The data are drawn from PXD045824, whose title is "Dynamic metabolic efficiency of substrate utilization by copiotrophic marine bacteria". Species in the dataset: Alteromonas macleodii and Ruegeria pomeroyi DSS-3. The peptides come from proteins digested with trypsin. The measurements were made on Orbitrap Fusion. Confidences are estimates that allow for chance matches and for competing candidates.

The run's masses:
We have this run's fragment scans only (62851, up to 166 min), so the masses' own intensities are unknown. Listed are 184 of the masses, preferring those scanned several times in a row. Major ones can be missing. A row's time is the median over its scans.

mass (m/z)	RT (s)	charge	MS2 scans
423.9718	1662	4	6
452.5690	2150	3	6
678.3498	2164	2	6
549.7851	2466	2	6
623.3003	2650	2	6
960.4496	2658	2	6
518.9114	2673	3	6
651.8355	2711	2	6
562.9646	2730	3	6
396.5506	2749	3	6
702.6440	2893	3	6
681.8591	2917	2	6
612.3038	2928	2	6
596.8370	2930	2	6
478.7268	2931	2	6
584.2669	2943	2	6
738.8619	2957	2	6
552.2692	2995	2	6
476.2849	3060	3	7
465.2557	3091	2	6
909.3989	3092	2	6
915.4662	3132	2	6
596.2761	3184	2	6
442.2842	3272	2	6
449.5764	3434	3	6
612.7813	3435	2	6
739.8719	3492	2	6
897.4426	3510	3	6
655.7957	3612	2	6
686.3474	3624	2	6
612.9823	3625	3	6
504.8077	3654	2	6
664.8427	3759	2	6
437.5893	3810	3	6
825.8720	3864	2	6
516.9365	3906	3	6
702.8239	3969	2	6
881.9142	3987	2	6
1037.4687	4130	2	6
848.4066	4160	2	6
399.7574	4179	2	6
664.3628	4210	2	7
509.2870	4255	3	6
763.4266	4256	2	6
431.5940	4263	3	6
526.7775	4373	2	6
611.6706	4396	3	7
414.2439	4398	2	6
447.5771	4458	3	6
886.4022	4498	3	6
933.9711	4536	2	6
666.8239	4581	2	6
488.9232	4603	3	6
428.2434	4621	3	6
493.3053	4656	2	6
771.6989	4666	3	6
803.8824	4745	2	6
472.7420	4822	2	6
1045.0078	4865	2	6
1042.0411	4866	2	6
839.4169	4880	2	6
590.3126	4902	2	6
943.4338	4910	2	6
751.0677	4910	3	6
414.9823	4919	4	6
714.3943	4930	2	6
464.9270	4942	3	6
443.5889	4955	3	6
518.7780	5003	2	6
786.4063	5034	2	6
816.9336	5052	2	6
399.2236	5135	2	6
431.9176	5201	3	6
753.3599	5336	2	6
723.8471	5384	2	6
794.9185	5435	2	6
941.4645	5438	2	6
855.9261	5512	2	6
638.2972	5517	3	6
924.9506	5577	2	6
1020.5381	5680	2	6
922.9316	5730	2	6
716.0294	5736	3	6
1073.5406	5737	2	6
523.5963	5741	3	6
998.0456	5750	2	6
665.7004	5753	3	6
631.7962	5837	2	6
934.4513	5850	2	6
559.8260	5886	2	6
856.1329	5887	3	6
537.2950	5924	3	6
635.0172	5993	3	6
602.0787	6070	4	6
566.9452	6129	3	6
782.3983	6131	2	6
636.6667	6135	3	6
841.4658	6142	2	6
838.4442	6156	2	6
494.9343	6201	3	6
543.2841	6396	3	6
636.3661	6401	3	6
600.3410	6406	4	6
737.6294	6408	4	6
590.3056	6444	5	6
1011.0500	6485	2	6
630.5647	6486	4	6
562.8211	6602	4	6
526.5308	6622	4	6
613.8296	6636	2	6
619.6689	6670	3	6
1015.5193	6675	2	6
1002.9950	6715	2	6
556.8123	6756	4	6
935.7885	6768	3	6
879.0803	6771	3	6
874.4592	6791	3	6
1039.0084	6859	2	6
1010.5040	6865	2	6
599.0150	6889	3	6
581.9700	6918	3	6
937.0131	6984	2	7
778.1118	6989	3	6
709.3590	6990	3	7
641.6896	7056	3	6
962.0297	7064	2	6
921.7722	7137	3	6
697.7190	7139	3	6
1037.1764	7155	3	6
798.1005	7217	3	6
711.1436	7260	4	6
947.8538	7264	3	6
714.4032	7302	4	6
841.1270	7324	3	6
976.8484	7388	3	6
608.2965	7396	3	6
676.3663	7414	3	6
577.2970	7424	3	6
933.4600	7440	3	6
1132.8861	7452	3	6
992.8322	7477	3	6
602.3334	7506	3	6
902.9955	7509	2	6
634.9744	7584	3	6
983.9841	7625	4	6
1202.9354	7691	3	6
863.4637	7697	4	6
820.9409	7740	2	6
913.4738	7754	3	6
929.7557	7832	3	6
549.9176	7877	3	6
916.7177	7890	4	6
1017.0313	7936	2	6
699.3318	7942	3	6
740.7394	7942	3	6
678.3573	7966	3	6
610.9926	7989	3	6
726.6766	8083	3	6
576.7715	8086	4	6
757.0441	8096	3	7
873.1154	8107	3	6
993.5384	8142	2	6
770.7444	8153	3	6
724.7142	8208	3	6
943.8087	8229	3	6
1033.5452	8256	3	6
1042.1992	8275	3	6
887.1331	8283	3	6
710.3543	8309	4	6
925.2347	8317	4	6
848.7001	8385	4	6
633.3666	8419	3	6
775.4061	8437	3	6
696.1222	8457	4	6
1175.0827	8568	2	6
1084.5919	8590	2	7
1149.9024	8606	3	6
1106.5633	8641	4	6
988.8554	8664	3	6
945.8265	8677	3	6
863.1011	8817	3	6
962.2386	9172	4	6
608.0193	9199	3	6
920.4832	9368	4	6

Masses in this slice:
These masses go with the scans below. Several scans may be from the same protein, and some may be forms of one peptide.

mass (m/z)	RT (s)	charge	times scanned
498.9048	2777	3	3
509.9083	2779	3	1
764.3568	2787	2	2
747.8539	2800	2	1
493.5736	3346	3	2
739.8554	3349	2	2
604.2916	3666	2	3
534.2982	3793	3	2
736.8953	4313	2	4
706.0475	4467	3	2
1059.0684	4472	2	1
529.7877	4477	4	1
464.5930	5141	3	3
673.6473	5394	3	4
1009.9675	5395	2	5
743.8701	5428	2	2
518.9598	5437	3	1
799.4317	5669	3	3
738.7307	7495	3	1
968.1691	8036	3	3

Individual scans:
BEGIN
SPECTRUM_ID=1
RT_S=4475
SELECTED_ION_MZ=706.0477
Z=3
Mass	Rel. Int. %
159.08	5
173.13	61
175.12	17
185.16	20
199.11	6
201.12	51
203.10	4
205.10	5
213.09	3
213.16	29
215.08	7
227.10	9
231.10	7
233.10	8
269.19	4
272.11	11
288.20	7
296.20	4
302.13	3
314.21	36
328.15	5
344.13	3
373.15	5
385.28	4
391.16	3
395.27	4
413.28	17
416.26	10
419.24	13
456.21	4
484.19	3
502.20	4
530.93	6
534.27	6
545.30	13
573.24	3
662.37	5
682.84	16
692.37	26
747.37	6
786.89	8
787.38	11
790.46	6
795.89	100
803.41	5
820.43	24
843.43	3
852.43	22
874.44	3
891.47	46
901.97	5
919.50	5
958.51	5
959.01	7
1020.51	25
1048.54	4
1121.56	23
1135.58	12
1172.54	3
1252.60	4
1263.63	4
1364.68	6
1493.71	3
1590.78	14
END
Peptide: TVIVIPETQSEEKKDMLR [0.99]
Identified fragments: 173.13 is a2, 175.12 is y1, 185.16 is int. VI-CO, 199.11 is int. PE-CO, 201.12 is b2, 203.10 is int. ET-CO, 213.09 is int. ET-H2O, 213.16 is int. VI, 227.10 is int. PE, 231.10 is int. ET, 288.20 is y2, 296.20 is b3-H2O, 314.21 is b3, 328.15 is int. PET, 385.28 is a4, 395.27 is b4-H2O, 413.28 is b4, 419.24 is y3, 456.21 is int. PETQ, 534.27 is y4, 662.37 is y5, 682.84 is y11(2+), 747.37 is y12(2+), 786.89 is y13-H2O(2+), 787.38 is y13-NH3(2+), 790.46 is y6, 795.89 is y13(2+), 843.43 is y14-H2O(2+), 852.43 is y14(2+), 901.97 is y15(2+), 919.50 is y7, 958.51 is y16(2+), 959.01 is y16(2+)+i, 1048.54 is y8, 1135.58 is y9, 1263.63 is y10, 1364.68 is y11, 1493.71 is y12, 1590.78 is y13

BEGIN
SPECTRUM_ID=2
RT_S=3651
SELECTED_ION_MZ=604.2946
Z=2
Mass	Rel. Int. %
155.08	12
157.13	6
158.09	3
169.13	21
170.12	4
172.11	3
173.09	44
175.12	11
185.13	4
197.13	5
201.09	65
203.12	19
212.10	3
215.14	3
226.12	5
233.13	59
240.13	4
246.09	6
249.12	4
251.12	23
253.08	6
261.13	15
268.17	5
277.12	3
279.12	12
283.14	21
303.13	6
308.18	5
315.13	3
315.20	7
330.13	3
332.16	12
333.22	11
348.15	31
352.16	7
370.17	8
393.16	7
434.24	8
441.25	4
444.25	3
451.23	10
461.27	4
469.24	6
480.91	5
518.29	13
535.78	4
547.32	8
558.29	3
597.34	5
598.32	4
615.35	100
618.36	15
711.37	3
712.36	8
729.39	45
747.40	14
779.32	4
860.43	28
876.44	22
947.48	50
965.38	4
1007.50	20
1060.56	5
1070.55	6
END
Peptide: AEFMNPGQSVK [0.99]
Identified fragments: 155.08 is int. PG, 173.09 is a2, 201.09 is b2, 212.10 is int. NP, 246.09 is int. MN, 249.12 is int. EF-CO, 251.12 is int. FM-CO, 277.12 is int. EF, 279.12 is int. FM, 283.14 is int. PGQ, 308.18 is y6(2+), 315.20 is y3-H2O, 348.15 is b3, 370.17 is int. PGQS, 393.16 is int. FMN, 444.25 is y4-NH3, 461.27 is y4, 469.24 is int. PGQSV, 518.29 is y5, 597.34 is y6-H2O, 598.32 is y6-NH3, 615.35 is y6, 711.37 is y7-H2O, 712.36 is y7-NH3, 729.39 is y7, 860.43 is y8, 1007.50 is y9
Probable second peptide in the scan: M(+15.99)IAEEALTSAR (2+), giving 175.12 is y1, 261.13 is b2, 332.16 is b3, 547.32 is y5, 618.36 is y6, 747.40 is y7, 876.44 is y8, 947.48 is y9, 1060.56 is y10

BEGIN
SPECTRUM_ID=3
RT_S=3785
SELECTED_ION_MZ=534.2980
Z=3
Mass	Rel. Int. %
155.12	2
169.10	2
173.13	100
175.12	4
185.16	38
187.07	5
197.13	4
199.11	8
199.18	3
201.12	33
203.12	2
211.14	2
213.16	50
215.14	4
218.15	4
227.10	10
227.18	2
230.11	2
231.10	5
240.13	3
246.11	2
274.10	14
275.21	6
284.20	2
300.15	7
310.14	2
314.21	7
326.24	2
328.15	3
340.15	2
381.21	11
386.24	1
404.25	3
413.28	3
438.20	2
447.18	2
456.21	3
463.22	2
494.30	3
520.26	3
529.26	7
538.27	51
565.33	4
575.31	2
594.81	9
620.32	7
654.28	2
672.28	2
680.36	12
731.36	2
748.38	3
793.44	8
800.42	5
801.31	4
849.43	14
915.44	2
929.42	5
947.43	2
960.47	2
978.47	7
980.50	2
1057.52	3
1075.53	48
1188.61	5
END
Compared with scan 1, the neutral mass is about 515.25 Da lighter. Shared peaks include scan 1's b2 and b3. Moved by the same mass: scan 1's y6 to 275.21 (y2 here), y7 to 404.25 (y3 here), y9 to 620.32 (y5 here), y10 to 748.38 (y6 here), y11 to 849.43 (y7 here).
Peptide: TVIVIPETQSEEKK [0.99]
Identified fragments: 173.13 is a2, 185.16 is int. VI-CO, 199.11 is int. PE-CO, 201.12 is b2, 211.14 is int. IP, 213.16 is int. VI, 227.10 is int. PE, 230.11 is int. TQ, 231.10 is int. ET, 275.21 is y2, 310.14 is int. PET-H2O, 314.21 is b3, 326.24 is int. IVI, 328.15 is int. PET, 386.24 is y3-H2O, 404.25 is y3, 456.21 is int. PETQ, 529.26 is y9-H2O(2+), 538.27 is y9(2+), 594.81 is y10(2+), 620.32 is y5, 672.28 is int. PETQSE, 731.36 is y6-NH3, 748.38 is y6, 849.43 is y7, 960.47 is y8-H2O, 978.47 is y8, 1057.52 is y9-H2O, 1075.53 is y9, 1188.61 is y10
Probable second peptide in the scan: SGEIDAIYAK (2+), giving 218.15 is y2, 274.10 is b3, 381.21 is y3, 494.30 is y4, 565.33 is y5, 680.36 is y6, 793.44 is y7

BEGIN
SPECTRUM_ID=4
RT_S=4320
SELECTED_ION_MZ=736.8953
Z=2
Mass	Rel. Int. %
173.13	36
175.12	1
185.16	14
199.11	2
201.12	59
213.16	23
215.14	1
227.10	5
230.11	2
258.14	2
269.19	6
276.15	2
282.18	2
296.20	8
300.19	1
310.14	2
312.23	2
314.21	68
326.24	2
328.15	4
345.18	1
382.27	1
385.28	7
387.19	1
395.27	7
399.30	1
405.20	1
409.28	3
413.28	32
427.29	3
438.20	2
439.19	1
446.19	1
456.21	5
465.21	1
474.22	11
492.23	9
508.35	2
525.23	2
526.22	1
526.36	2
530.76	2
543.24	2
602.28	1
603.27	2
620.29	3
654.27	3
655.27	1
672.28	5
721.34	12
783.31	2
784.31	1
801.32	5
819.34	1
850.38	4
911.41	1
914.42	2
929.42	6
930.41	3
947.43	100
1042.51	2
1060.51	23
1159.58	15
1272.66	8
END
Compared with scan 3, the neutral mass is about 128.10 Da lighter. Shared peaks include that scan's b2 and b3. Moved by the same mass: scan 3's y3 to 276.15 (y2 here), y5 to 492.23 (y4 here), y6 to 620.29 (y5 here), y7 to 721.34 (y6 here), y8 to 850.38 (y7 here).
Peptide: TVIVIPETQSEEK [0.99]
Identified fragments: 173.13 is a2, 185.16 is int. VI-CO, 199.11 is int. PE-CO, 201.12 is b2, 213.16 is int. VI, 227.10 is int. PE, 230.11 is int. TQ, 258.14 is y2-H2O, 276.15 is y2, 296.20 is b3-H2O, 310.14 is int. PET-H2O, 312.23 is int. VIV, 314.21 is b3, 326.24 is int. IVI, 328.15 is int. PET, 385.28 is a4, 387.19 is y3-H2O, 395.27 is b4-H2O, 405.20 is y3, 413.28 is b4, 446.19 is int. ETQS, 456.21 is int. PETQ, 465.21 is y8-H2O(2+), 474.22 is y8(2+), 492.23 is y4, 508.35 is b5-H2O, 526.36 is b5, 530.76 is y9(2+), 543.24 is int. PETQS, 602.28 is y5-H2O, 603.27 is y5-NH3, 620.29 is y5, 672.28 is int. PETQSE, 721.34 is y6, 850.38 is y7, 929.42 is y8-H2O, 930.41 is y8-NH3, 947.43 is y8, 1060.51 is y9, 1159.58 is y10, 1272.66 is y11

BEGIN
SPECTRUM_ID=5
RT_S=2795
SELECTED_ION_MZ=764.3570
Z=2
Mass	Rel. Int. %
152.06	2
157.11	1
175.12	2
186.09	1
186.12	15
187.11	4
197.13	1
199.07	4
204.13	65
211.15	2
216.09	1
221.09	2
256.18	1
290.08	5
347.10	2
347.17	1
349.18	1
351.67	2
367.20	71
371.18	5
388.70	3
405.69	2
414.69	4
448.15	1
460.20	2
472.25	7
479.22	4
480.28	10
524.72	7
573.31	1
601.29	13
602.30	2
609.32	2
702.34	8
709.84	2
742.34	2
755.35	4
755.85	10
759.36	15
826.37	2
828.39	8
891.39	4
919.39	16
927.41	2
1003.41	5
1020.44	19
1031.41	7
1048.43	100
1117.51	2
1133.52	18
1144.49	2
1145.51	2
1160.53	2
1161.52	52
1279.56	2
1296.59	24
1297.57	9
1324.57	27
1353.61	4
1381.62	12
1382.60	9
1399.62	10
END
Peptide: RVSEETGC(+57.02)EIYGK [0.99]
Identified fragments: 186.12 is y2-H2O, 187.11 is y2-NH3, 204.13 is y2, 221.09 is int. YG, 256.18 is b2, 290.08 is int. C(+57.02)E, 347.10 is int. GC(+57.02)E, 349.18 is y3-H2O, 351.67 is b6(2+), 367.20 is y3, 371.18 is b7-H2O(2+), 448.15 is int. ETGC(+57.02), 460.20 is b8(2+), 472.25 is b4, 480.28 is y4, 524.72 is b9(2+), 601.29 is b5, 609.32 is y5, 702.34 is b6, 742.34 is b7-NH3, 755.35 is precursor-H2O(2+), 755.85 is precursor-NH3(2+), 759.36 is b7, 826.37 is y7, 891.39 is a8, 919.39 is b8, 927.41 is y8, 1020.44 is a9, 1031.41 is b9-NH3, 1048.43 is b9, 1133.52 is a10, 1144.49 is b10-NH3, 1161.52 is b10, 1296.59 is a11, 1324.57 is b11, 1353.61 is y12-H2O, 1381.62 is b12

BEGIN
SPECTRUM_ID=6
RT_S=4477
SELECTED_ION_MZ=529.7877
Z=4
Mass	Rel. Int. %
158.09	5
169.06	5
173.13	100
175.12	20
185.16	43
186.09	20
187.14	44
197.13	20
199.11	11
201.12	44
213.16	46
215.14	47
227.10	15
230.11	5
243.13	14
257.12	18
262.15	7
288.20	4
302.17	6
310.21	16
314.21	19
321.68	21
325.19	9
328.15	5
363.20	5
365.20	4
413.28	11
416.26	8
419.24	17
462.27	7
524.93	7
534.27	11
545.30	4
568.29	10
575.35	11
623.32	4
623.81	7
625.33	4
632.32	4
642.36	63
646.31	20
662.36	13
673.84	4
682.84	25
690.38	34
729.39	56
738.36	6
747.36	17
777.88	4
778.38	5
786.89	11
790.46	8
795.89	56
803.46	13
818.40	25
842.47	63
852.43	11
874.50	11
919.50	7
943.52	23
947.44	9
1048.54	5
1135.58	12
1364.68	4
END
Same neutral mass as scan 1, in a different charge state and at about the same time. Recurring here: that scan's y7, y8, y9, y11, y11(2+), y12(2+), y13(2+) and y14(2+).
Peptide: TVIVIPETQSEEKKDMLR [0.99]
Identified fragments: 158.09 is y1-NH3, 173.13 is a2, 175.12 is y1, 201.12 is b2, 288.20 is y2, 310.21 is int. VIP, 314.21 is b3, 328.15 is int. PET, 413.28 is b4, 419.24 is y3, 534.27 is y4, 568.29 is y9(2+), 623.32 is y10-H2O(2+), 623.81 is y10-NH3(2+), 632.32 is y10(2+), 662.36 is y5, 673.84 is y11-H2O(2+), 682.84 is y11(2+), 738.36 is y12-H2O(2+), 747.36 is y12(2+), 786.89 is y13-H2O(2+), 790.46 is y6, 795.89 is y13(2+), 852.43 is y14(2+), 919.50 is y7, 1048.54 is y8, 1135.58 is y9, 1364.68 is y11

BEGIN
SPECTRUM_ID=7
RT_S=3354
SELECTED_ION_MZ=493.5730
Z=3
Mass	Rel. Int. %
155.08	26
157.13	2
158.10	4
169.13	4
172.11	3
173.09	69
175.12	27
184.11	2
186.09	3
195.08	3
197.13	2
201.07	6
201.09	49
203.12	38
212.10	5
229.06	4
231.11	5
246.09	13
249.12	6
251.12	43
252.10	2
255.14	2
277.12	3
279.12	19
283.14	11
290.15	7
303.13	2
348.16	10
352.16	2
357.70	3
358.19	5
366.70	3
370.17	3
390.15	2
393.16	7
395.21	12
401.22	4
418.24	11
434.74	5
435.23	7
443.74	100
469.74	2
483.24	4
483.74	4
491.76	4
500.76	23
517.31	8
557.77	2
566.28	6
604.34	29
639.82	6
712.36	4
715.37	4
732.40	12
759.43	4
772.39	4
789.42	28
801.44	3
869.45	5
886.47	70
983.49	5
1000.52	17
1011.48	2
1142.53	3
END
Relative to scan 2, this peptide measures about 271.12 Da heavier. Recurring here: that scan's b2 and b3. Shifted by that mass, divided by the ion's charge: scan 2's y4 to 732.40 (y6 here), y5 to 789.42 (y7 here), y6 to 886.47 (y8 here), y6(2+) to 443.74 (y8(2+) here), y7 to 1000.52 (y9 here).
Peptide: AEFMNPGQSVKDR [0.99]
Identified fragments: 155.08 is int. PG, 173.09 is a2, 175.12 is y1, 184.11 is int. NP-CO, 186.09 is int. GQ, 201.09 is b2, 212.10 is int. NP, 246.09 is int. MN, 249.12 is int. EF-CO, 251.12 is int. FM-CO, 277.12 is int. EF, 279.12 is int. FM, 283.14 is int. PGQ, 290.15 is y2, 348.16 is b3, 357.70 is y6-H2O(2+), 358.19 is y6-NH3(2+), 366.70 is y6(2+), 370.17 is int. PGQS, 393.16 is int. FMN, 395.21 is y7(2+), 418.24 is y3, 434.74 is y8-H2O(2+), 435.23 is y8-NH3(2+), 443.74 is y8(2+), 491.76 is y9-H2O(2+), 500.76 is y9(2+), 517.31 is y4, 557.77 is y10-NH3(2+), 566.28 is y10(2+), 604.34 is y5, 639.82 is y11(2+), 715.37 is y6-NH3, 732.40 is y6, 772.39 is y7-NH3, 789.42 is y7, 869.45 is y8-NH3, 886.47 is y8, 983.49 is y9-NH3, 1000.52 is y9

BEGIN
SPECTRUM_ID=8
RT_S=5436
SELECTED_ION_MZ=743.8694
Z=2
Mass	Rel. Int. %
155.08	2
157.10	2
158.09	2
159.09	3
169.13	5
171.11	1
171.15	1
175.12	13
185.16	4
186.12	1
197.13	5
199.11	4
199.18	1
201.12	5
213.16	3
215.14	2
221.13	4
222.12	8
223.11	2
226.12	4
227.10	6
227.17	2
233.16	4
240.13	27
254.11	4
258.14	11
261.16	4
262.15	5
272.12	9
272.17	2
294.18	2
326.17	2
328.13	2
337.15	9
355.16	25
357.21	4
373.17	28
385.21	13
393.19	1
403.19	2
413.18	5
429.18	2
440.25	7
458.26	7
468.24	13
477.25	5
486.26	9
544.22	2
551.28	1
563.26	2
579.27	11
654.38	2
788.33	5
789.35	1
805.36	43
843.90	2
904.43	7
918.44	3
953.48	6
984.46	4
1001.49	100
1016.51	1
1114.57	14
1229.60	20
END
Peptide: EKDLPVPEWMSR [0.99]
Identified fragments: 158.09 is y1-NH3, 159.09 is immonium W, 169.13 is int. PV-CO, 175.12 is y1, 197.13 is int. PV, 199.11 is int. PE-CO, 227.10 is int. PE, 240.13 is b2-H2O, 258.14 is b2, 262.15 is y2, 294.18 is int. PVP, 326.17 is int. DLP, 355.16 is b3-H2O, 357.21 is int. KDL, 373.17 is b3, 393.19 is y3, 403.19 is y6(2+), 413.18 is int. PEW, 458.26 is a4, 468.24 is b4-H2O, 486.26 is b4, 544.22 is int. PEWM, 579.27 is y4, 788.33 is y6-NH3, 805.36 is y6, 904.43 is y7, 984.46 is y8-NH3, 1001.49 is y8, 1114.57 is y9, 1229.60 is y10

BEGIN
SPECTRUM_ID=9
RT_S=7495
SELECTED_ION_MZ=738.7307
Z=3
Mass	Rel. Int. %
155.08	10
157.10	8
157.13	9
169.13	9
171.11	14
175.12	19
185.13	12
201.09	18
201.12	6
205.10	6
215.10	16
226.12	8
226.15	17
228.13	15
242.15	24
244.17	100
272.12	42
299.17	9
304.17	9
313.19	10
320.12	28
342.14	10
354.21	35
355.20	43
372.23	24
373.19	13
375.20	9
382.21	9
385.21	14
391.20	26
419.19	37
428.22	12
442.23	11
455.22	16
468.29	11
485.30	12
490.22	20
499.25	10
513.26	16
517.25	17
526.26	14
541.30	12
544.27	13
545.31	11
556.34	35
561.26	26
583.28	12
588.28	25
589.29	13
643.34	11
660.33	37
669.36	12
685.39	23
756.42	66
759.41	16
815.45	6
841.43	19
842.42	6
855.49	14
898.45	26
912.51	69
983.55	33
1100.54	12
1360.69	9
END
Peptide: VDGFVAAVGSGGTLAGVAEALQPK [0.99]
Identified fragments: 157.10 is int. VG, 157.13 is int. LA-CO, 171.11 is int. VA, 185.13 is int. LA, 201.09 is int. AE, 205.10 is int. GF, 215.10 is b2, 226.12 is int. QP, 226.15 is y2-H2O, 228.13 is int. AVG, 242.15 is int. LQ, 244.17 is y2, 272.12 is b3, 299.17 is int. AAVG, 304.17 is int. GFV, 313.19 is int. ALQ, 320.12 is int. DGF, 354.21 is y3-H2O, 355.20 is y3-NH3, 372.23 is y3, 375.20 is int. GFVA, 385.21 is int. AEAL, 391.20 is a4, 419.19 is b4, 442.23 is int. EALQ, 485.30 is y4, 556.34 is y5, 589.29 is b6, 660.33 is b7, 685.39 is y6, 756.42 is y7, 759.41 is b8, 855.49 is y8, 912.51 is y9, 983.55 is y10, 1100.54 is b13-H2O

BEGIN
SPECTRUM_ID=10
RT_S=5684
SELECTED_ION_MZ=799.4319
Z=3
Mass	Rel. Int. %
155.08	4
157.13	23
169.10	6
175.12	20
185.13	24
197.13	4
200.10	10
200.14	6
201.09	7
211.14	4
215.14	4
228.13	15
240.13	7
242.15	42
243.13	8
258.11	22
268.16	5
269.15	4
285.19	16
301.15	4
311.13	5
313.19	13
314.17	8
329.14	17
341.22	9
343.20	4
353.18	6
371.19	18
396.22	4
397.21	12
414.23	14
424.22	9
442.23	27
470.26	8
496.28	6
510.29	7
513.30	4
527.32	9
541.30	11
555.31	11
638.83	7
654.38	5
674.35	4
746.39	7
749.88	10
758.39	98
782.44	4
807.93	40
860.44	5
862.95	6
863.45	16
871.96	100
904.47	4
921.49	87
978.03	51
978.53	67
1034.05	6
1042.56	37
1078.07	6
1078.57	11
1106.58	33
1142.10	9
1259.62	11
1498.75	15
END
Peptide: LAGAELVQVPAAPYRNPNNFVR [0.99]
Identified fragments: 157.13 is a2, 169.10 is int. PA, 175.12 is y1, 185.13 is b2, 197.13 is int. VP, 200.10 is int. AGA, 200.14 is int. VQ-CO, 201.09 is int. AE, 215.14 is int. EL-CO, 228.13 is int. VQ, 240.13 is int. PAA, 242.15 is b3, 243.13 is int. EL, 258.11 is int. GAE, 268.16 is int. VPA, 285.19 is a4, 313.19 is b4, 314.17 is int. AEL, 329.14 is int. AGAE, 341.22 is int. LVQ, 371.19 is int. GAEL, 396.22 is int. QVPA, 414.23 is a5, 424.22 is b5-H2O, 442.23 is b5, 470.26 is int. ELVQ, 527.32 is a6, 555.31 is b6, 638.83 is y10(2+), 654.38 is b7, 674.35 is y11(2+), 746.39 is y6, 749.88 is y13-NH3(2+), 758.39 is y13(2+), 782.44 is b8, 807.93 is y14(2+), 860.44 is y7, 863.45 is y15-NH3(2+), 871.96 is y15(2+), 921.49 is y16(2+), 978.03 is y17(2+), 978.53 is y17(2+)+i, 1034.05 is y18-NH3(2+), 1042.56 is y18(2+), 1078.07 is y19(2+), 1078.57 is y19(2+)+i, 1106.58 is y20(2+), 1142.10 is y21(2+), 1259.62 is y10-NH3, 1498.75 is y13-NH3

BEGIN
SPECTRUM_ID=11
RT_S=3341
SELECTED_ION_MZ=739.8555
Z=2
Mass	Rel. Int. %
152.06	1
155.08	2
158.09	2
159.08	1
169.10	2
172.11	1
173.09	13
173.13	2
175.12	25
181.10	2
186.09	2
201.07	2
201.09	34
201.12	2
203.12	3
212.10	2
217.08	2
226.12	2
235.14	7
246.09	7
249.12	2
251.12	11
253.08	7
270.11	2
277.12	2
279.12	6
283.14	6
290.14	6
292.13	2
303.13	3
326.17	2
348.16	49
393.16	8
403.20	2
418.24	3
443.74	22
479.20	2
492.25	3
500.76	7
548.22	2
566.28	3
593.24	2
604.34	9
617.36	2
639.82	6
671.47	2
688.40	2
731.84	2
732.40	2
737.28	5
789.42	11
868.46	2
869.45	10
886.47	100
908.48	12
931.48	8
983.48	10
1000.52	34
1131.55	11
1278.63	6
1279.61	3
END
The same neutral mass as scan 7, in a different charge state and at about the same time. The peaks in common include that scan's y6, y7, y8, y8(2+), y9, y9(2+), y10(2+) and y11(2+).
Peptide: AEFMNPGQSVKDR [0.99]
Identified fragments: 155.08 is int. PG, 158.09 is y1-NH3, 173.09 is a2, 175.12 is y1, 186.09 is int. GQ, 201.09 is b2, 212.10 is int. NP, 246.09 is int. MN, 249.12 is int. EF-CO, 251.12 is int. FM-CO, 277.12 is int. EF, 279.12 is int. FM, 283.14 is int. PGQ, 290.14 is y2, 348.16 is b3, 393.16 is int. FMN, 418.24 is y3, 443.74 is y8(2+), 479.20 is b4, 492.25 is y9-NH3(2+), 500.76 is y9(2+), 566.28 is y10(2+), 593.24 is b5, 604.34 is y5, 639.82 is y11(2+), 732.40 is y6, 789.42 is y7, 868.46 is y8-H2O, 869.45 is y8-NH3, 886.47 is y8, 983.48 is y9-NH3, 1000.52 is y9, 1131.55 is y10, 1278.63 is y11

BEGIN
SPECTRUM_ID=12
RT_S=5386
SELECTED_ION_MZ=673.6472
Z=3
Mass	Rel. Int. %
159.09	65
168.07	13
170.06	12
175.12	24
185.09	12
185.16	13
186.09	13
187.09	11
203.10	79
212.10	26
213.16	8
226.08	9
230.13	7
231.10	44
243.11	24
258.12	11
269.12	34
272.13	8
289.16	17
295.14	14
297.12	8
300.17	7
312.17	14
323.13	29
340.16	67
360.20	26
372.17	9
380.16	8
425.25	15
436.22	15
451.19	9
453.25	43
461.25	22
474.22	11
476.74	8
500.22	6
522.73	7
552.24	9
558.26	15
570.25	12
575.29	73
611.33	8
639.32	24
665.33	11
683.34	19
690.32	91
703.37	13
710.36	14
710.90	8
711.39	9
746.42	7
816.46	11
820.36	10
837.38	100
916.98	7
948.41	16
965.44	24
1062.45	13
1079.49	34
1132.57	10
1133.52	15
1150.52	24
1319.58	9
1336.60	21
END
Peptide: TEPNGAIWANQFDNTANR [0.99]
Identified fragments: 159.09 is immonium W, 175.12 is y1, 186.09 is int. AN, 203.10 is a2, 212.10 is int. PN, 230.13 is int. WA-CO, 231.10 is b2, 243.11 is int. NQ, 258.12 is int. WA, 269.12 is int. PNG, 272.13 is y2-NH3, 289.16 is y2, 340.16 is int. PNGA, 360.20 is y3, 372.17 is int. WAN, 453.25 is int. PNGAI, 461.25 is y4, 474.22 is y8-H2O(2+), 500.22 is int. WANQ, 552.24 is b6-H2O, 558.26 is y5-NH3, 570.25 is b6, 575.29 is y5, 639.32 is int. PNGAIW, 665.33 is b7-H2O, 683.34 is b7, 690.32 is y6, 820.36 is y7-NH3, 837.38 is y7, 948.41 is y8-NH3, 965.44 is y8, 1062.45 is y9-NH3, 1079.49 is y9, 1150.52 is y10, 1319.58 is y11-NH3, 1336.60 is y11

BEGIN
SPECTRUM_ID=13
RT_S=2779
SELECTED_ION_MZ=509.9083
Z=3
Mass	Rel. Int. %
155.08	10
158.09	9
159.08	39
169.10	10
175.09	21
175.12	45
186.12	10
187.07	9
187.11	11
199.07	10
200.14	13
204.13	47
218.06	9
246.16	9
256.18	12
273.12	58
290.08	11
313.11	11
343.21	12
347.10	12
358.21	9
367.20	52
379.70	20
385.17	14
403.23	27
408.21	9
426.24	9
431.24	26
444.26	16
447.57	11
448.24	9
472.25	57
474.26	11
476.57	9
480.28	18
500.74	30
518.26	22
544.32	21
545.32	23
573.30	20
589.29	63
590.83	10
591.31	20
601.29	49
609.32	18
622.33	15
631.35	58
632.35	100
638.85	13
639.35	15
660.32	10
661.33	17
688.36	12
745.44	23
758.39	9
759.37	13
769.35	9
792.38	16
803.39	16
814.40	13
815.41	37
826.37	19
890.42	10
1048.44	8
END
The same neutral mass as scan 5, at another charge and at about the same time. Shared peaks include that scan's b4, b5, b9, y2, y3, y4, y5 and y7.
Peptide: RVSEETGC(+57.02)EIYGK [0.99]
Identified fragments: 186.12 is y2-H2O, 187.11 is y2-NH3, 204.13 is y2, 256.18 is b2, 343.21 is b3, 347.10 is int. GC(+57.02)E, 367.20 is y3, 444.26 is a4, 472.25 is b4, 480.28 is y4, 573.30 is a5, 591.31 is y5-H2O, 601.29 is b5, 609.32 is y5, 769.35 is y6, 826.37 is y7, 1048.44 is b9
Probable second peptide in the scan: QSDVADLDR (2+), giving 175.12 is y1, 403.23 is y3, 518.26 is y4, 589.29 is y5, 688.36 is y6, 803.39 is y7, 890.42 is y8

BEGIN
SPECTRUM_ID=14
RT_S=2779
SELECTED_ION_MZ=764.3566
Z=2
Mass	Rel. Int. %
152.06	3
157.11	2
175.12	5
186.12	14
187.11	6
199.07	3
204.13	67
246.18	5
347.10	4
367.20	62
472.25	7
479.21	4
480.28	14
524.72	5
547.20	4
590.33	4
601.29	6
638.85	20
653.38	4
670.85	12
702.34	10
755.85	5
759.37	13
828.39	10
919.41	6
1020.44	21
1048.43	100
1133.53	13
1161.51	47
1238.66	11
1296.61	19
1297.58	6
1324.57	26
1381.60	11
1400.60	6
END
The same precursor as scan 5 and at about the same time. Recurring here: scan 5's b9, b9(2+), b10, b11, b12, y2, y3 and y4.
Peptide: RVSEETGC(+57.02)EIYGK [0.99]
Identified fragments: 186.12 is y2-H2O, 187.11 is y2-NH3, 204.13 is y2, 347.10 is int. GC(+57.02)E, 367.20 is y3, 472.25 is b4, 480.28 is y4, 524.72 is b9(2+), 601.29 is b5, 702.34 is b6, 755.85 is precursor-NH3(2+), 759.37 is b7, 1020.44 is a9, 1048.43 is b9, 1133.53 is a10, 1161.51 is b10, 1324.57 is b11, 1381.60 is b12

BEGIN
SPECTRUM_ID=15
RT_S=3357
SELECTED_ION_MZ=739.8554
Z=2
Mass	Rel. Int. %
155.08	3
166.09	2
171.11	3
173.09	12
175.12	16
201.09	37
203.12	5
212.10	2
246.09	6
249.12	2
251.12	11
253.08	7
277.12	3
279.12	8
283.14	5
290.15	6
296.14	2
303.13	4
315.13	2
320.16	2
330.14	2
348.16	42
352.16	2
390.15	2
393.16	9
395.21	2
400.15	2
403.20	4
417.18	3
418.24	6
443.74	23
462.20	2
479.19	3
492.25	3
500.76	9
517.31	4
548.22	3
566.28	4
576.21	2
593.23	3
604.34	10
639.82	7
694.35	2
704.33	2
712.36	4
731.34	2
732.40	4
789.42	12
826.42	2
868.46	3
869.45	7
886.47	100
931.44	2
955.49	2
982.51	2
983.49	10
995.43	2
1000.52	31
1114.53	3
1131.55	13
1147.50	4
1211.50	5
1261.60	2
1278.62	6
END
The same precursor as scan 11 and at about the same time. Shared peaks include scan 11's y8, y8(2+), y9, y9(2+), y10, y10(2+), y11 and y11(2+).
Peptide: AEFMNPGQSVKDR [0.99]
Identified fragments: 155.08 is int. PG, 173.09 is a2, 175.12 is y1, 201.09 is b2, 212.10 is int. NP, 246.09 is int. MN, 249.12 is int. EF-CO, 251.12 is int. FM-CO, 277.12 is int. EF, 279.12 is int. FM, 283.14 is int. PGQ, 290.15 is y2, 320.16 is a3, 330.14 is b3-H2O, 348.16 is b3, 393.16 is int. FMN, 395.21 is y7(2+), 418.24 is y3, 443.74 is y8(2+), 479.19 is b4, 492.25 is y9-NH3(2+), 500.76 is y9(2+), 517.31 is y4, 566.28 is y10(2+), 576.21 is b5-NH3, 593.23 is b5, 604.34 is y5, 639.82 is y11(2+), 704.33 is y12(2+), 731.34 is precursor-NH3(2+), 732.40 is y6, 789.42 is y7, 868.46 is y8-H2O, 869.45 is y8-NH3, 886.47 is y8, 982.51 is y9-H2O, 983.49 is y9-NH3, 1000.52 is y9, 1114.53 is y10-NH3, 1131.55 is y10, 1261.60 is y11-NH3, 1278.62 is y11

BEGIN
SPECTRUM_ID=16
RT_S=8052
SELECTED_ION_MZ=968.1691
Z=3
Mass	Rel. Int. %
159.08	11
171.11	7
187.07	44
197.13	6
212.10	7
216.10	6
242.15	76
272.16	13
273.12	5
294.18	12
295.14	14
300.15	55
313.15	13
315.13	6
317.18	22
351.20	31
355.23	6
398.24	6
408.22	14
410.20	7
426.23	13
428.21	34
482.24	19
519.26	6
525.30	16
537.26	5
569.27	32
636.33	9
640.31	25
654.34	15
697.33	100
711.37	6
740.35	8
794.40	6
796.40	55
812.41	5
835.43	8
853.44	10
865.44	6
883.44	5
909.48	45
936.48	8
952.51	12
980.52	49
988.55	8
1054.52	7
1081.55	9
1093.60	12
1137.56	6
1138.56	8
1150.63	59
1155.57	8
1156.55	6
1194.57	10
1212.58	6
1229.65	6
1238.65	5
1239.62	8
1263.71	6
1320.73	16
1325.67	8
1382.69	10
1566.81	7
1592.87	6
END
Peptide: GELQPGGTIVEGTAGNTGIGLALVGASMGFK [0.99]
Identified fragments: 159.08 is a2, 171.11 is int. GI, 187.07 is b2, 212.10 is int. PGG, 216.10 is int. NT, 242.15 is int. LQ, 272.16 is a3, 273.12 is int. GNT, 294.18 is y2, 300.15 is b3, 313.15 is int. PGGT, 351.20 is y3, 355.23 is int. IGLA, 410.20 is b4-H2O, 426.23 is int. PGGTI, 428.21 is b4, 482.24 is y4, 525.30 is int. PGGTIV, 569.27 is y5, 640.31 is y6, 697.33 is y7, 740.35 is b8, 796.40 is y8, 835.43 is b9-H2O, 853.44 is b9, 909.48 is y9, 952.51 is b10, 980.52 is y10, 1081.55 is b11, 1093.60 is y11, 1150.63 is y12, 1239.62 is b13, 1263.71 is y13, 1320.73 is y14

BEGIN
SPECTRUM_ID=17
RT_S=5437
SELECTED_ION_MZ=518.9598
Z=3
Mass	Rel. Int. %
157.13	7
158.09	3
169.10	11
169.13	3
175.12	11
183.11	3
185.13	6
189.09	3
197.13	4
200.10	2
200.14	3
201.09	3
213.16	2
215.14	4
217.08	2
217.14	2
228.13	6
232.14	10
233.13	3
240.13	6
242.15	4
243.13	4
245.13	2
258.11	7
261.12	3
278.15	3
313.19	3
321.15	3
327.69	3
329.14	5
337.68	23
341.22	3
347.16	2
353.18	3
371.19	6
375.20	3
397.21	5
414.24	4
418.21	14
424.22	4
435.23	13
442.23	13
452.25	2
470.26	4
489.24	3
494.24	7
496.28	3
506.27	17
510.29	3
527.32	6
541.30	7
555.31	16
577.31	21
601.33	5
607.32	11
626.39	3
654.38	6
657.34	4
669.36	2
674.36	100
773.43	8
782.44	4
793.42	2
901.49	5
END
Against scan 10, this peptide measures about 841.42 Da lighter. Recurring here: scan 10's b2, b3, b4, b5, b6, b7, b8 and y1. Shifted by that mass, divided by the ion's charge: scan 10's y13(2+) to 337.68 (y6(2+) here).
Peptide: LAGAELVQVPAAPYR [0.99]
Identified fragments: 157.13 is a2, 158.09 is y1-NH3, 169.10 is int. PA, 169.13 is int. VP-CO, 175.12 is y1, 185.13 is b2, 197.13 is int. VP, 200.10 is int. AGA, 200.14 is int. VQ-CO, 201.09 is int. AE, 213.16 is int. LV, 215.14 is int. EL-CO, 228.13 is int. VQ, 233.13 is int. PY-CO, 240.13 is int. PAA, 242.15 is b3, 243.13 is int. EL, 258.11 is int. GAE, 261.12 is int. PY, 313.19 is b4, 321.15 is y2-NH3, 329.14 is int. AGAE, 337.68 is y6(2+), 341.22 is int. LVQ, 371.19 is int. GAEL, 414.24 is a5, 418.21 is y3-NH3, 424.22 is b5-H2O, 435.23 is y3, 442.23 is b5, 470.26 is int. ELVQ, 489.24 is y4-NH3, 506.27 is y4, 527.32 is a6, 555.31 is b6, 577.31 is y5, 626.39 is a7, 654.38 is b7, 657.34 is y6-NH3, 674.36 is y6, 773.43 is y7, 782.44 is b8, 901.49 is y8

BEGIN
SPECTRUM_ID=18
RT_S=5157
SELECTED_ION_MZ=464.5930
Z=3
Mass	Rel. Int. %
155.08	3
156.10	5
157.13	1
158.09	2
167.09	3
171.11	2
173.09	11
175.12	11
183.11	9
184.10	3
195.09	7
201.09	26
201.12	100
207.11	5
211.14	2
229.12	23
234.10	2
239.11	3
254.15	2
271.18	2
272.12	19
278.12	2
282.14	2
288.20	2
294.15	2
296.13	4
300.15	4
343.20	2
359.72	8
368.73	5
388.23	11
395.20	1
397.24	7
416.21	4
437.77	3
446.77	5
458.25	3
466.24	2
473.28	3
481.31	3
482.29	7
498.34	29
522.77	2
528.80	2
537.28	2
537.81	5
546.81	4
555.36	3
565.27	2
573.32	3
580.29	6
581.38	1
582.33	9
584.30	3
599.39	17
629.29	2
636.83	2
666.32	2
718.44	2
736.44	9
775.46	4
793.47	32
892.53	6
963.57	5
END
Peptide: DLAEAVGHTPLIR [0.99]
Identified fragments: 158.09 is y1-NH3, 167.09 is int. GH-CO, 171.11 is int. AV, 173.09 is int. AE-CO, 175.12 is y1, 195.09 is int. GH, 201.09 is int. AE, 201.12 is a2, 211.14 is int. PL, 229.12 is b2, 239.11 is int. HT, 271.18 is y2-NH3, 272.12 is int. AEA, 278.12 is int. GHT-H2O, 282.14 is b3-H2O, 288.20 is y2, 294.15 is int. VGH, 296.13 is int. GHT, 300.15 is b3, 359.72 is y6-H2O(2+), 368.73 is y6(2+), 388.23 is y7-H2O(2+), 395.20 is int. VGHT, 397.24 is y7(2+), 437.77 is y8-H2O(2+), 446.77 is y8(2+), 473.28 is y9-H2O(2+), 481.31 is y4-NH3, 482.29 is y9(2+), 498.34 is y4, 537.81 is y10-H2O(2+), 546.81 is y10(2+), 573.32 is y11-H2O(2+), 581.38 is y5-H2O, 582.33 is y11(2+), 599.39 is y5, 718.44 is y6-H2O, 736.44 is y6, 775.46 is y7-H2O, 793.47 is y7, 892.53 is y8, 963.57 is y9

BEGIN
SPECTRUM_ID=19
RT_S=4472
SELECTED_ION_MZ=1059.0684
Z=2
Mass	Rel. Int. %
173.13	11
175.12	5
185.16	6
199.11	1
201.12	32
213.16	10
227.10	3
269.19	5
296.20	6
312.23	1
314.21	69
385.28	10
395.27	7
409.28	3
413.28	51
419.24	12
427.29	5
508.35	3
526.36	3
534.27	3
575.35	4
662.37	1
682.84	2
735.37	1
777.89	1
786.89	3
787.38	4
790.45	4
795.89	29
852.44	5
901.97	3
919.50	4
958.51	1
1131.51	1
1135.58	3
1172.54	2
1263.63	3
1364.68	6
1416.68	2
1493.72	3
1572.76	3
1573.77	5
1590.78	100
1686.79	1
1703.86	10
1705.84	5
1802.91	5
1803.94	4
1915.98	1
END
Peptide: TVIVIPETQSEEKKDMLR picked at isotope +1 [0.99]
Identified fragments: 173.13 is a2, 175.12 is y1, 185.16 is int. VI-CO, 199.11 is int. PE-CO, 201.12 is b2, 213.16 is int. VI, 227.10 is int. PE, 296.20 is b3-H2O, 312.23 is int. VIV, 314.21 is b3, 385.28 is a4, 395.27 is b4-H2O, 413.28 is b4, 419.24 is y3, 508.35 is b5-H2O, 526.36 is b5, 534.27 is y4, 662.37 is y5, 682.84 is y11(2+), 786.89 is y13-H2O(2+), 787.38 is y13-NH3(2+), 790.45 is y6, 795.89 is y13(2+), 852.44 is y14(2+), 901.97 is y15(2+), 919.50 is y7, 958.51 is y16(2+), 1135.58 is y9, 1263.63 is y10, 1364.68 is y11, 1493.72 is y12, 1572.76 is y13-H2O, 1573.77 is y13-NH3, 1590.78 is y13, 1703.86 is y14, 1802.91 is y15

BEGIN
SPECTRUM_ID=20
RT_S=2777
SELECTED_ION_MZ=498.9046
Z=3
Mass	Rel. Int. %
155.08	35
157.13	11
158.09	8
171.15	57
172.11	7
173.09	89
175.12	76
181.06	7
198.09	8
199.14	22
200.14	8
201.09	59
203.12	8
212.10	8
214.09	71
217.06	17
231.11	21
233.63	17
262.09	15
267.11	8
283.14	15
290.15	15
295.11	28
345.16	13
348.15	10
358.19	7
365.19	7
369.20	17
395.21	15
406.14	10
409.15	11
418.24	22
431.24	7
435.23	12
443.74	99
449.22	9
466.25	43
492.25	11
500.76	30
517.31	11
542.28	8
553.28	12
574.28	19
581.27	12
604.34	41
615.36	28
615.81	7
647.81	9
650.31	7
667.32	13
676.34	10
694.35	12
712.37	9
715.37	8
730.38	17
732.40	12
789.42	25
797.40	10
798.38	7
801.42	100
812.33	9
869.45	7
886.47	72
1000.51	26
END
Against scan 7, the neutral mass is about 15.99 Da heavier. The peaks in common include that scan's y5, y6, y7, y7(2+), y8, y8(2+), y9 and y9(2+). Moved by the same mass, divided by the ion's charge: that scan's y10(2+) to 574.28, y11(2+) to 647.81.
Peptide: AEFM(+15.99)NPGQSVKDR [0.99]
Identified fragments: 155.08 is int. PG, 158.09 is y1-NH3, 173.09 is a2, 175.12 is y1, 201.09 is b2, 212.10 is int. NP, 262.09 is int. M(+15.99)N, 283.14 is int. PGQ, 290.15 is y2, 295.11 is int. FM(+15.99), 348.15 is b3, 395.21 is y7(2+), 409.15 is int. FM(+15.99)N, 418.24 is y3, 435.23 is y8-NH3(2+), 443.74 is y8(2+), 492.25 is y9-NH3(2+), 500.76 is y9(2+), 517.31 is y4, 542.28 is y10-CH4SO(2+), 574.28 is y10(2+), 604.34 is y5, 615.81 is y11-CH4SO(2+), 647.81 is y11(2+), 715.37 is y6-NH3, 732.40 is y6, 789.42 is y7, 869.45 is y8-NH3, 886.47 is y8, 1000.51 is y9

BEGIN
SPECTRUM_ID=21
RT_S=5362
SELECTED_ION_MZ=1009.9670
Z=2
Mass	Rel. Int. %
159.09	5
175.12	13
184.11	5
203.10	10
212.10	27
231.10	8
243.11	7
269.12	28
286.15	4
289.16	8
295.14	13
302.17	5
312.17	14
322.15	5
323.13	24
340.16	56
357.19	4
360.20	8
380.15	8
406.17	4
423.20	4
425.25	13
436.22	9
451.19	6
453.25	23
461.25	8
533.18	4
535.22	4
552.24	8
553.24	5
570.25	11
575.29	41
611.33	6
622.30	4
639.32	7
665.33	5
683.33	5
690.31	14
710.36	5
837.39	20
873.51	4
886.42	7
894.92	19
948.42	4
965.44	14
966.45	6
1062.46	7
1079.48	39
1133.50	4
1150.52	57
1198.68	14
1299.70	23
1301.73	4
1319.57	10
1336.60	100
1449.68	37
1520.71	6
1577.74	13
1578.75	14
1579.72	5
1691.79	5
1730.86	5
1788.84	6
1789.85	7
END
The same neutral mass as scan 12, at another charge and at about the same time. Recurring here: scan 12's y4, y5, y6, y7, y8, y9, y10 and y11.
Peptide: TEPNGAIWANQFDNTANR [0.99]
Identified fragments: 159.09 is immonium W, 175.12 is y1, 184.11 is int. PN-CO, 203.10 is a2, 212.10 is int. PN, 231.10 is b2, 243.11 is int. NQ, 269.12 is int. PNG, 289.16 is y2, 340.16 is int. PNGA, 360.20 is y3, 453.25 is int. PNGAI, 461.25 is y4, 552.24 is b6-H2O, 570.25 is b6, 575.29 is y5, 639.32 is int. PNGAIW, 665.33 is b7-H2O, 683.33 is b7, 690.31 is y6, 837.39 is y7, 886.42 is y16-NH3(2+), 894.92 is y16(2+), 948.42 is y8-NH3, 965.44 is y8, 1062.46 is y9-NH3, 1079.48 is y9, 1133.50 is y10-NH3, 1150.52 is y10, 1319.57 is y11-NH3, 1336.60 is y11, 1449.68 is y12, 1520.71 is y13, 1577.74 is y14, 1578.75 is y14+i, 1691.79 is y15, 1788.84 is y16, 1789.85 is y16+i

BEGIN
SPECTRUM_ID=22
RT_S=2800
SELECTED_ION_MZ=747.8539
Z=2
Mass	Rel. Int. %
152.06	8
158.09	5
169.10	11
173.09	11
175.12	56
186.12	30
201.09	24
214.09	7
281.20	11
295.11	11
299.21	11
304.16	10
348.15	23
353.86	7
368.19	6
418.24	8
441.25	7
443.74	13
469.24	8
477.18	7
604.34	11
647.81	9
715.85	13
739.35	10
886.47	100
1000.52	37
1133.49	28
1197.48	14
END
The same neutral mass as scan 20, at another charge and at about the same time. The peaks in common include scan 20's b3, y1, y3, y5, y8, y8(2+), y9 and y11(2+).
Peptide: AEFM(+15.99)NPGQSVKDR [0.99]
Identified fragments: 158.09 is y1-NH3, 173.09 is a2, 175.12 is y1, 201.09 is b2, 295.11 is int. FM(+15.99), 348.15 is b3, 418.24 is y3, 443.74 is y8(2+), 469.24 is int. PGQSV, 477.18 is b4-H2O, 604.34 is y5, 647.81 is y11(2+), 715.85 is precursor-CH4SO(2+), 886.47 is y8, 1000.52 is y9

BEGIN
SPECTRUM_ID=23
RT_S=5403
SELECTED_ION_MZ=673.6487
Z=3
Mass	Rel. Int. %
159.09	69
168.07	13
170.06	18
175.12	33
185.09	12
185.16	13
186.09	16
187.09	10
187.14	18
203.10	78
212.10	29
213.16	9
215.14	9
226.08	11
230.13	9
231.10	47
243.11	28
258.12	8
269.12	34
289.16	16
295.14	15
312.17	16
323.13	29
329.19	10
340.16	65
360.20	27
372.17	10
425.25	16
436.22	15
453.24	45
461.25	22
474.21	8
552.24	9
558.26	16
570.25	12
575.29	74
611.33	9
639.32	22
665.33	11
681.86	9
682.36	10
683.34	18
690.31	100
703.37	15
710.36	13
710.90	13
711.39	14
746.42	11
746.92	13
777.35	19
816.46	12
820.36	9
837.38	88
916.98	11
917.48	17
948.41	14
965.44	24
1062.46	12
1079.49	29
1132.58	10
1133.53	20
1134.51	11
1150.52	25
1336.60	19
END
The same precursor as scan 12 and at about the same time. The peaks in common include scan 12's y4, y5, y6, y7, y8, y9, y10 and y11.
Peptide: TEPNGAIWANQFDNTANR [0.99]
Identified fragments: 159.09 is immonium W, 175.12 is y1, 186.09 is int. AN, 203.10 is a2, 212.10 is int. PN, 230.13 is int. WA-CO, 231.10 is b2, 243.11 is int. NQ, 258.12 is int. WA, 269.12 is int. PNG, 289.16 is y2, 340.16 is int. PNGA, 360.20 is y3, 372.17 is int. WAN, 453.24 is int. PNGAI, 461.25 is y4, 474.21 is y8-H2O(2+), 552.24 is b6-H2O, 558.26 is y5-NH3, 570.25 is b6, 575.29 is y5, 639.32 is int. PNGAIW, 665.33 is b7-H2O, 683.34 is b7, 690.31 is y6, 820.36 is y7-NH3, 837.38 is y7, 948.41 is y8-NH3, 965.44 is y8, 1062.46 is y9-NH3, 1079.49 is y9, 1150.52 is y10, 1336.60 is y11

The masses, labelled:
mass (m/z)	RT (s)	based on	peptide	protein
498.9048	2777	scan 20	AEFM(+15.99)NPGQSVKDR	Pyridoxal-phosphate dependent enzyme (Q5LS49)
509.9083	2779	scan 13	RVSEETGC(+57.02)EIYGK	Pyridoxal-phosphate dependent enzyme (Q5LS49)
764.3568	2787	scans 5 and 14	RVSEETGC(+57.02)EIYGK	Pyridoxal-phosphate dependent enzyme (Q5LS49)
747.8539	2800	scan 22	AEFM(+15.99)NPGQSVKDR	Pyridoxal-phosphate dependent enzyme (Q5LS49)
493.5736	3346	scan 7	AEFMNPGQSVKDR	Pyridoxal-phosphate dependent enzyme (Q5LS49)
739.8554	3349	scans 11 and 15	AEFMNPGQSVKDR	Pyridoxal-phosphate dependent enzyme (Q5LS49)
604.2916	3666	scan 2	AEFMNPGQSVK	Pyridoxal-phosphate dependent enzyme (Q5LS49)
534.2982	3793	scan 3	TVIVIPETQSEEKK	Pyridoxal-phosphate dependent enzyme (Q5LS49)
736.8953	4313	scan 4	TVIVIPETQSEEK	Pyridoxal-phosphate dependent enzyme (Q5LS49)
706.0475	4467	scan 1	TVIVIPETQSEEKKDMLR	Pyridoxal-phosphate dependent enzyme (Q5LS49)
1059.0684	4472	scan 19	TVIVIPETQSEEKKDMLR picked at isotope +1	Pyridoxal-phosphate dependent enzyme (Q5LS49)
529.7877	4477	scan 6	TVIVIPETQSEEKKDMLR	Pyridoxal-phosphate dependent enzyme (Q5LS49)
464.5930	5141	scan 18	DLAEAVGHTPLIR	Pyridoxal-phosphate dependent enzyme (Q5LS49)
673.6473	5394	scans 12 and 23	TEPNGAIWANQFDNTANR	Pyridoxal-phosphate dependent enzyme (Q5LS49)
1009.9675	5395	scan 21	TEPNGAIWANQFDNTANR	Pyridoxal-phosphate dependent enzyme (Q5LS49)
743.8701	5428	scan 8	EKDLPVPEWMSR	Pyridoxal-phosphate dependent enzyme (Q5LS49)
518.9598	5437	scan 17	LAGAELVQVPAAPYR	Pyridoxal-phosphate dependent enzyme (Q5LS49)
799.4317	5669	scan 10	LAGAELVQVPAAPYRNPNNFVR	Pyridoxal-phosphate dependent enzyme (Q5LS49)
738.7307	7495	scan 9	VDGFVAAVGSGGTLAGVAEALQPK	Pyridoxal-phosphate dependent enzyme (Q5LS49)
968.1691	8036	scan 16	GELQPGGTIVEGTAGNTGIGLALVGASMGFK	Pyridoxal-phosphate dependent enzyme (Q5LS49)

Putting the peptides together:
- Scans 1, 2, 3, 4, 5, 6, 7, 8, 9, 10, 11, 12, 13, 14, 15, 16, 17, 18, 19, 20, 21, 22 and 23: 13 peptides of Pyridoxal-phosphate dependent enzyme (SPO1921, Q5LS49). These scans cover residues 6-18, 21-46, 59-129, 141-158, 177-200 and 321-332 of its 344 residues.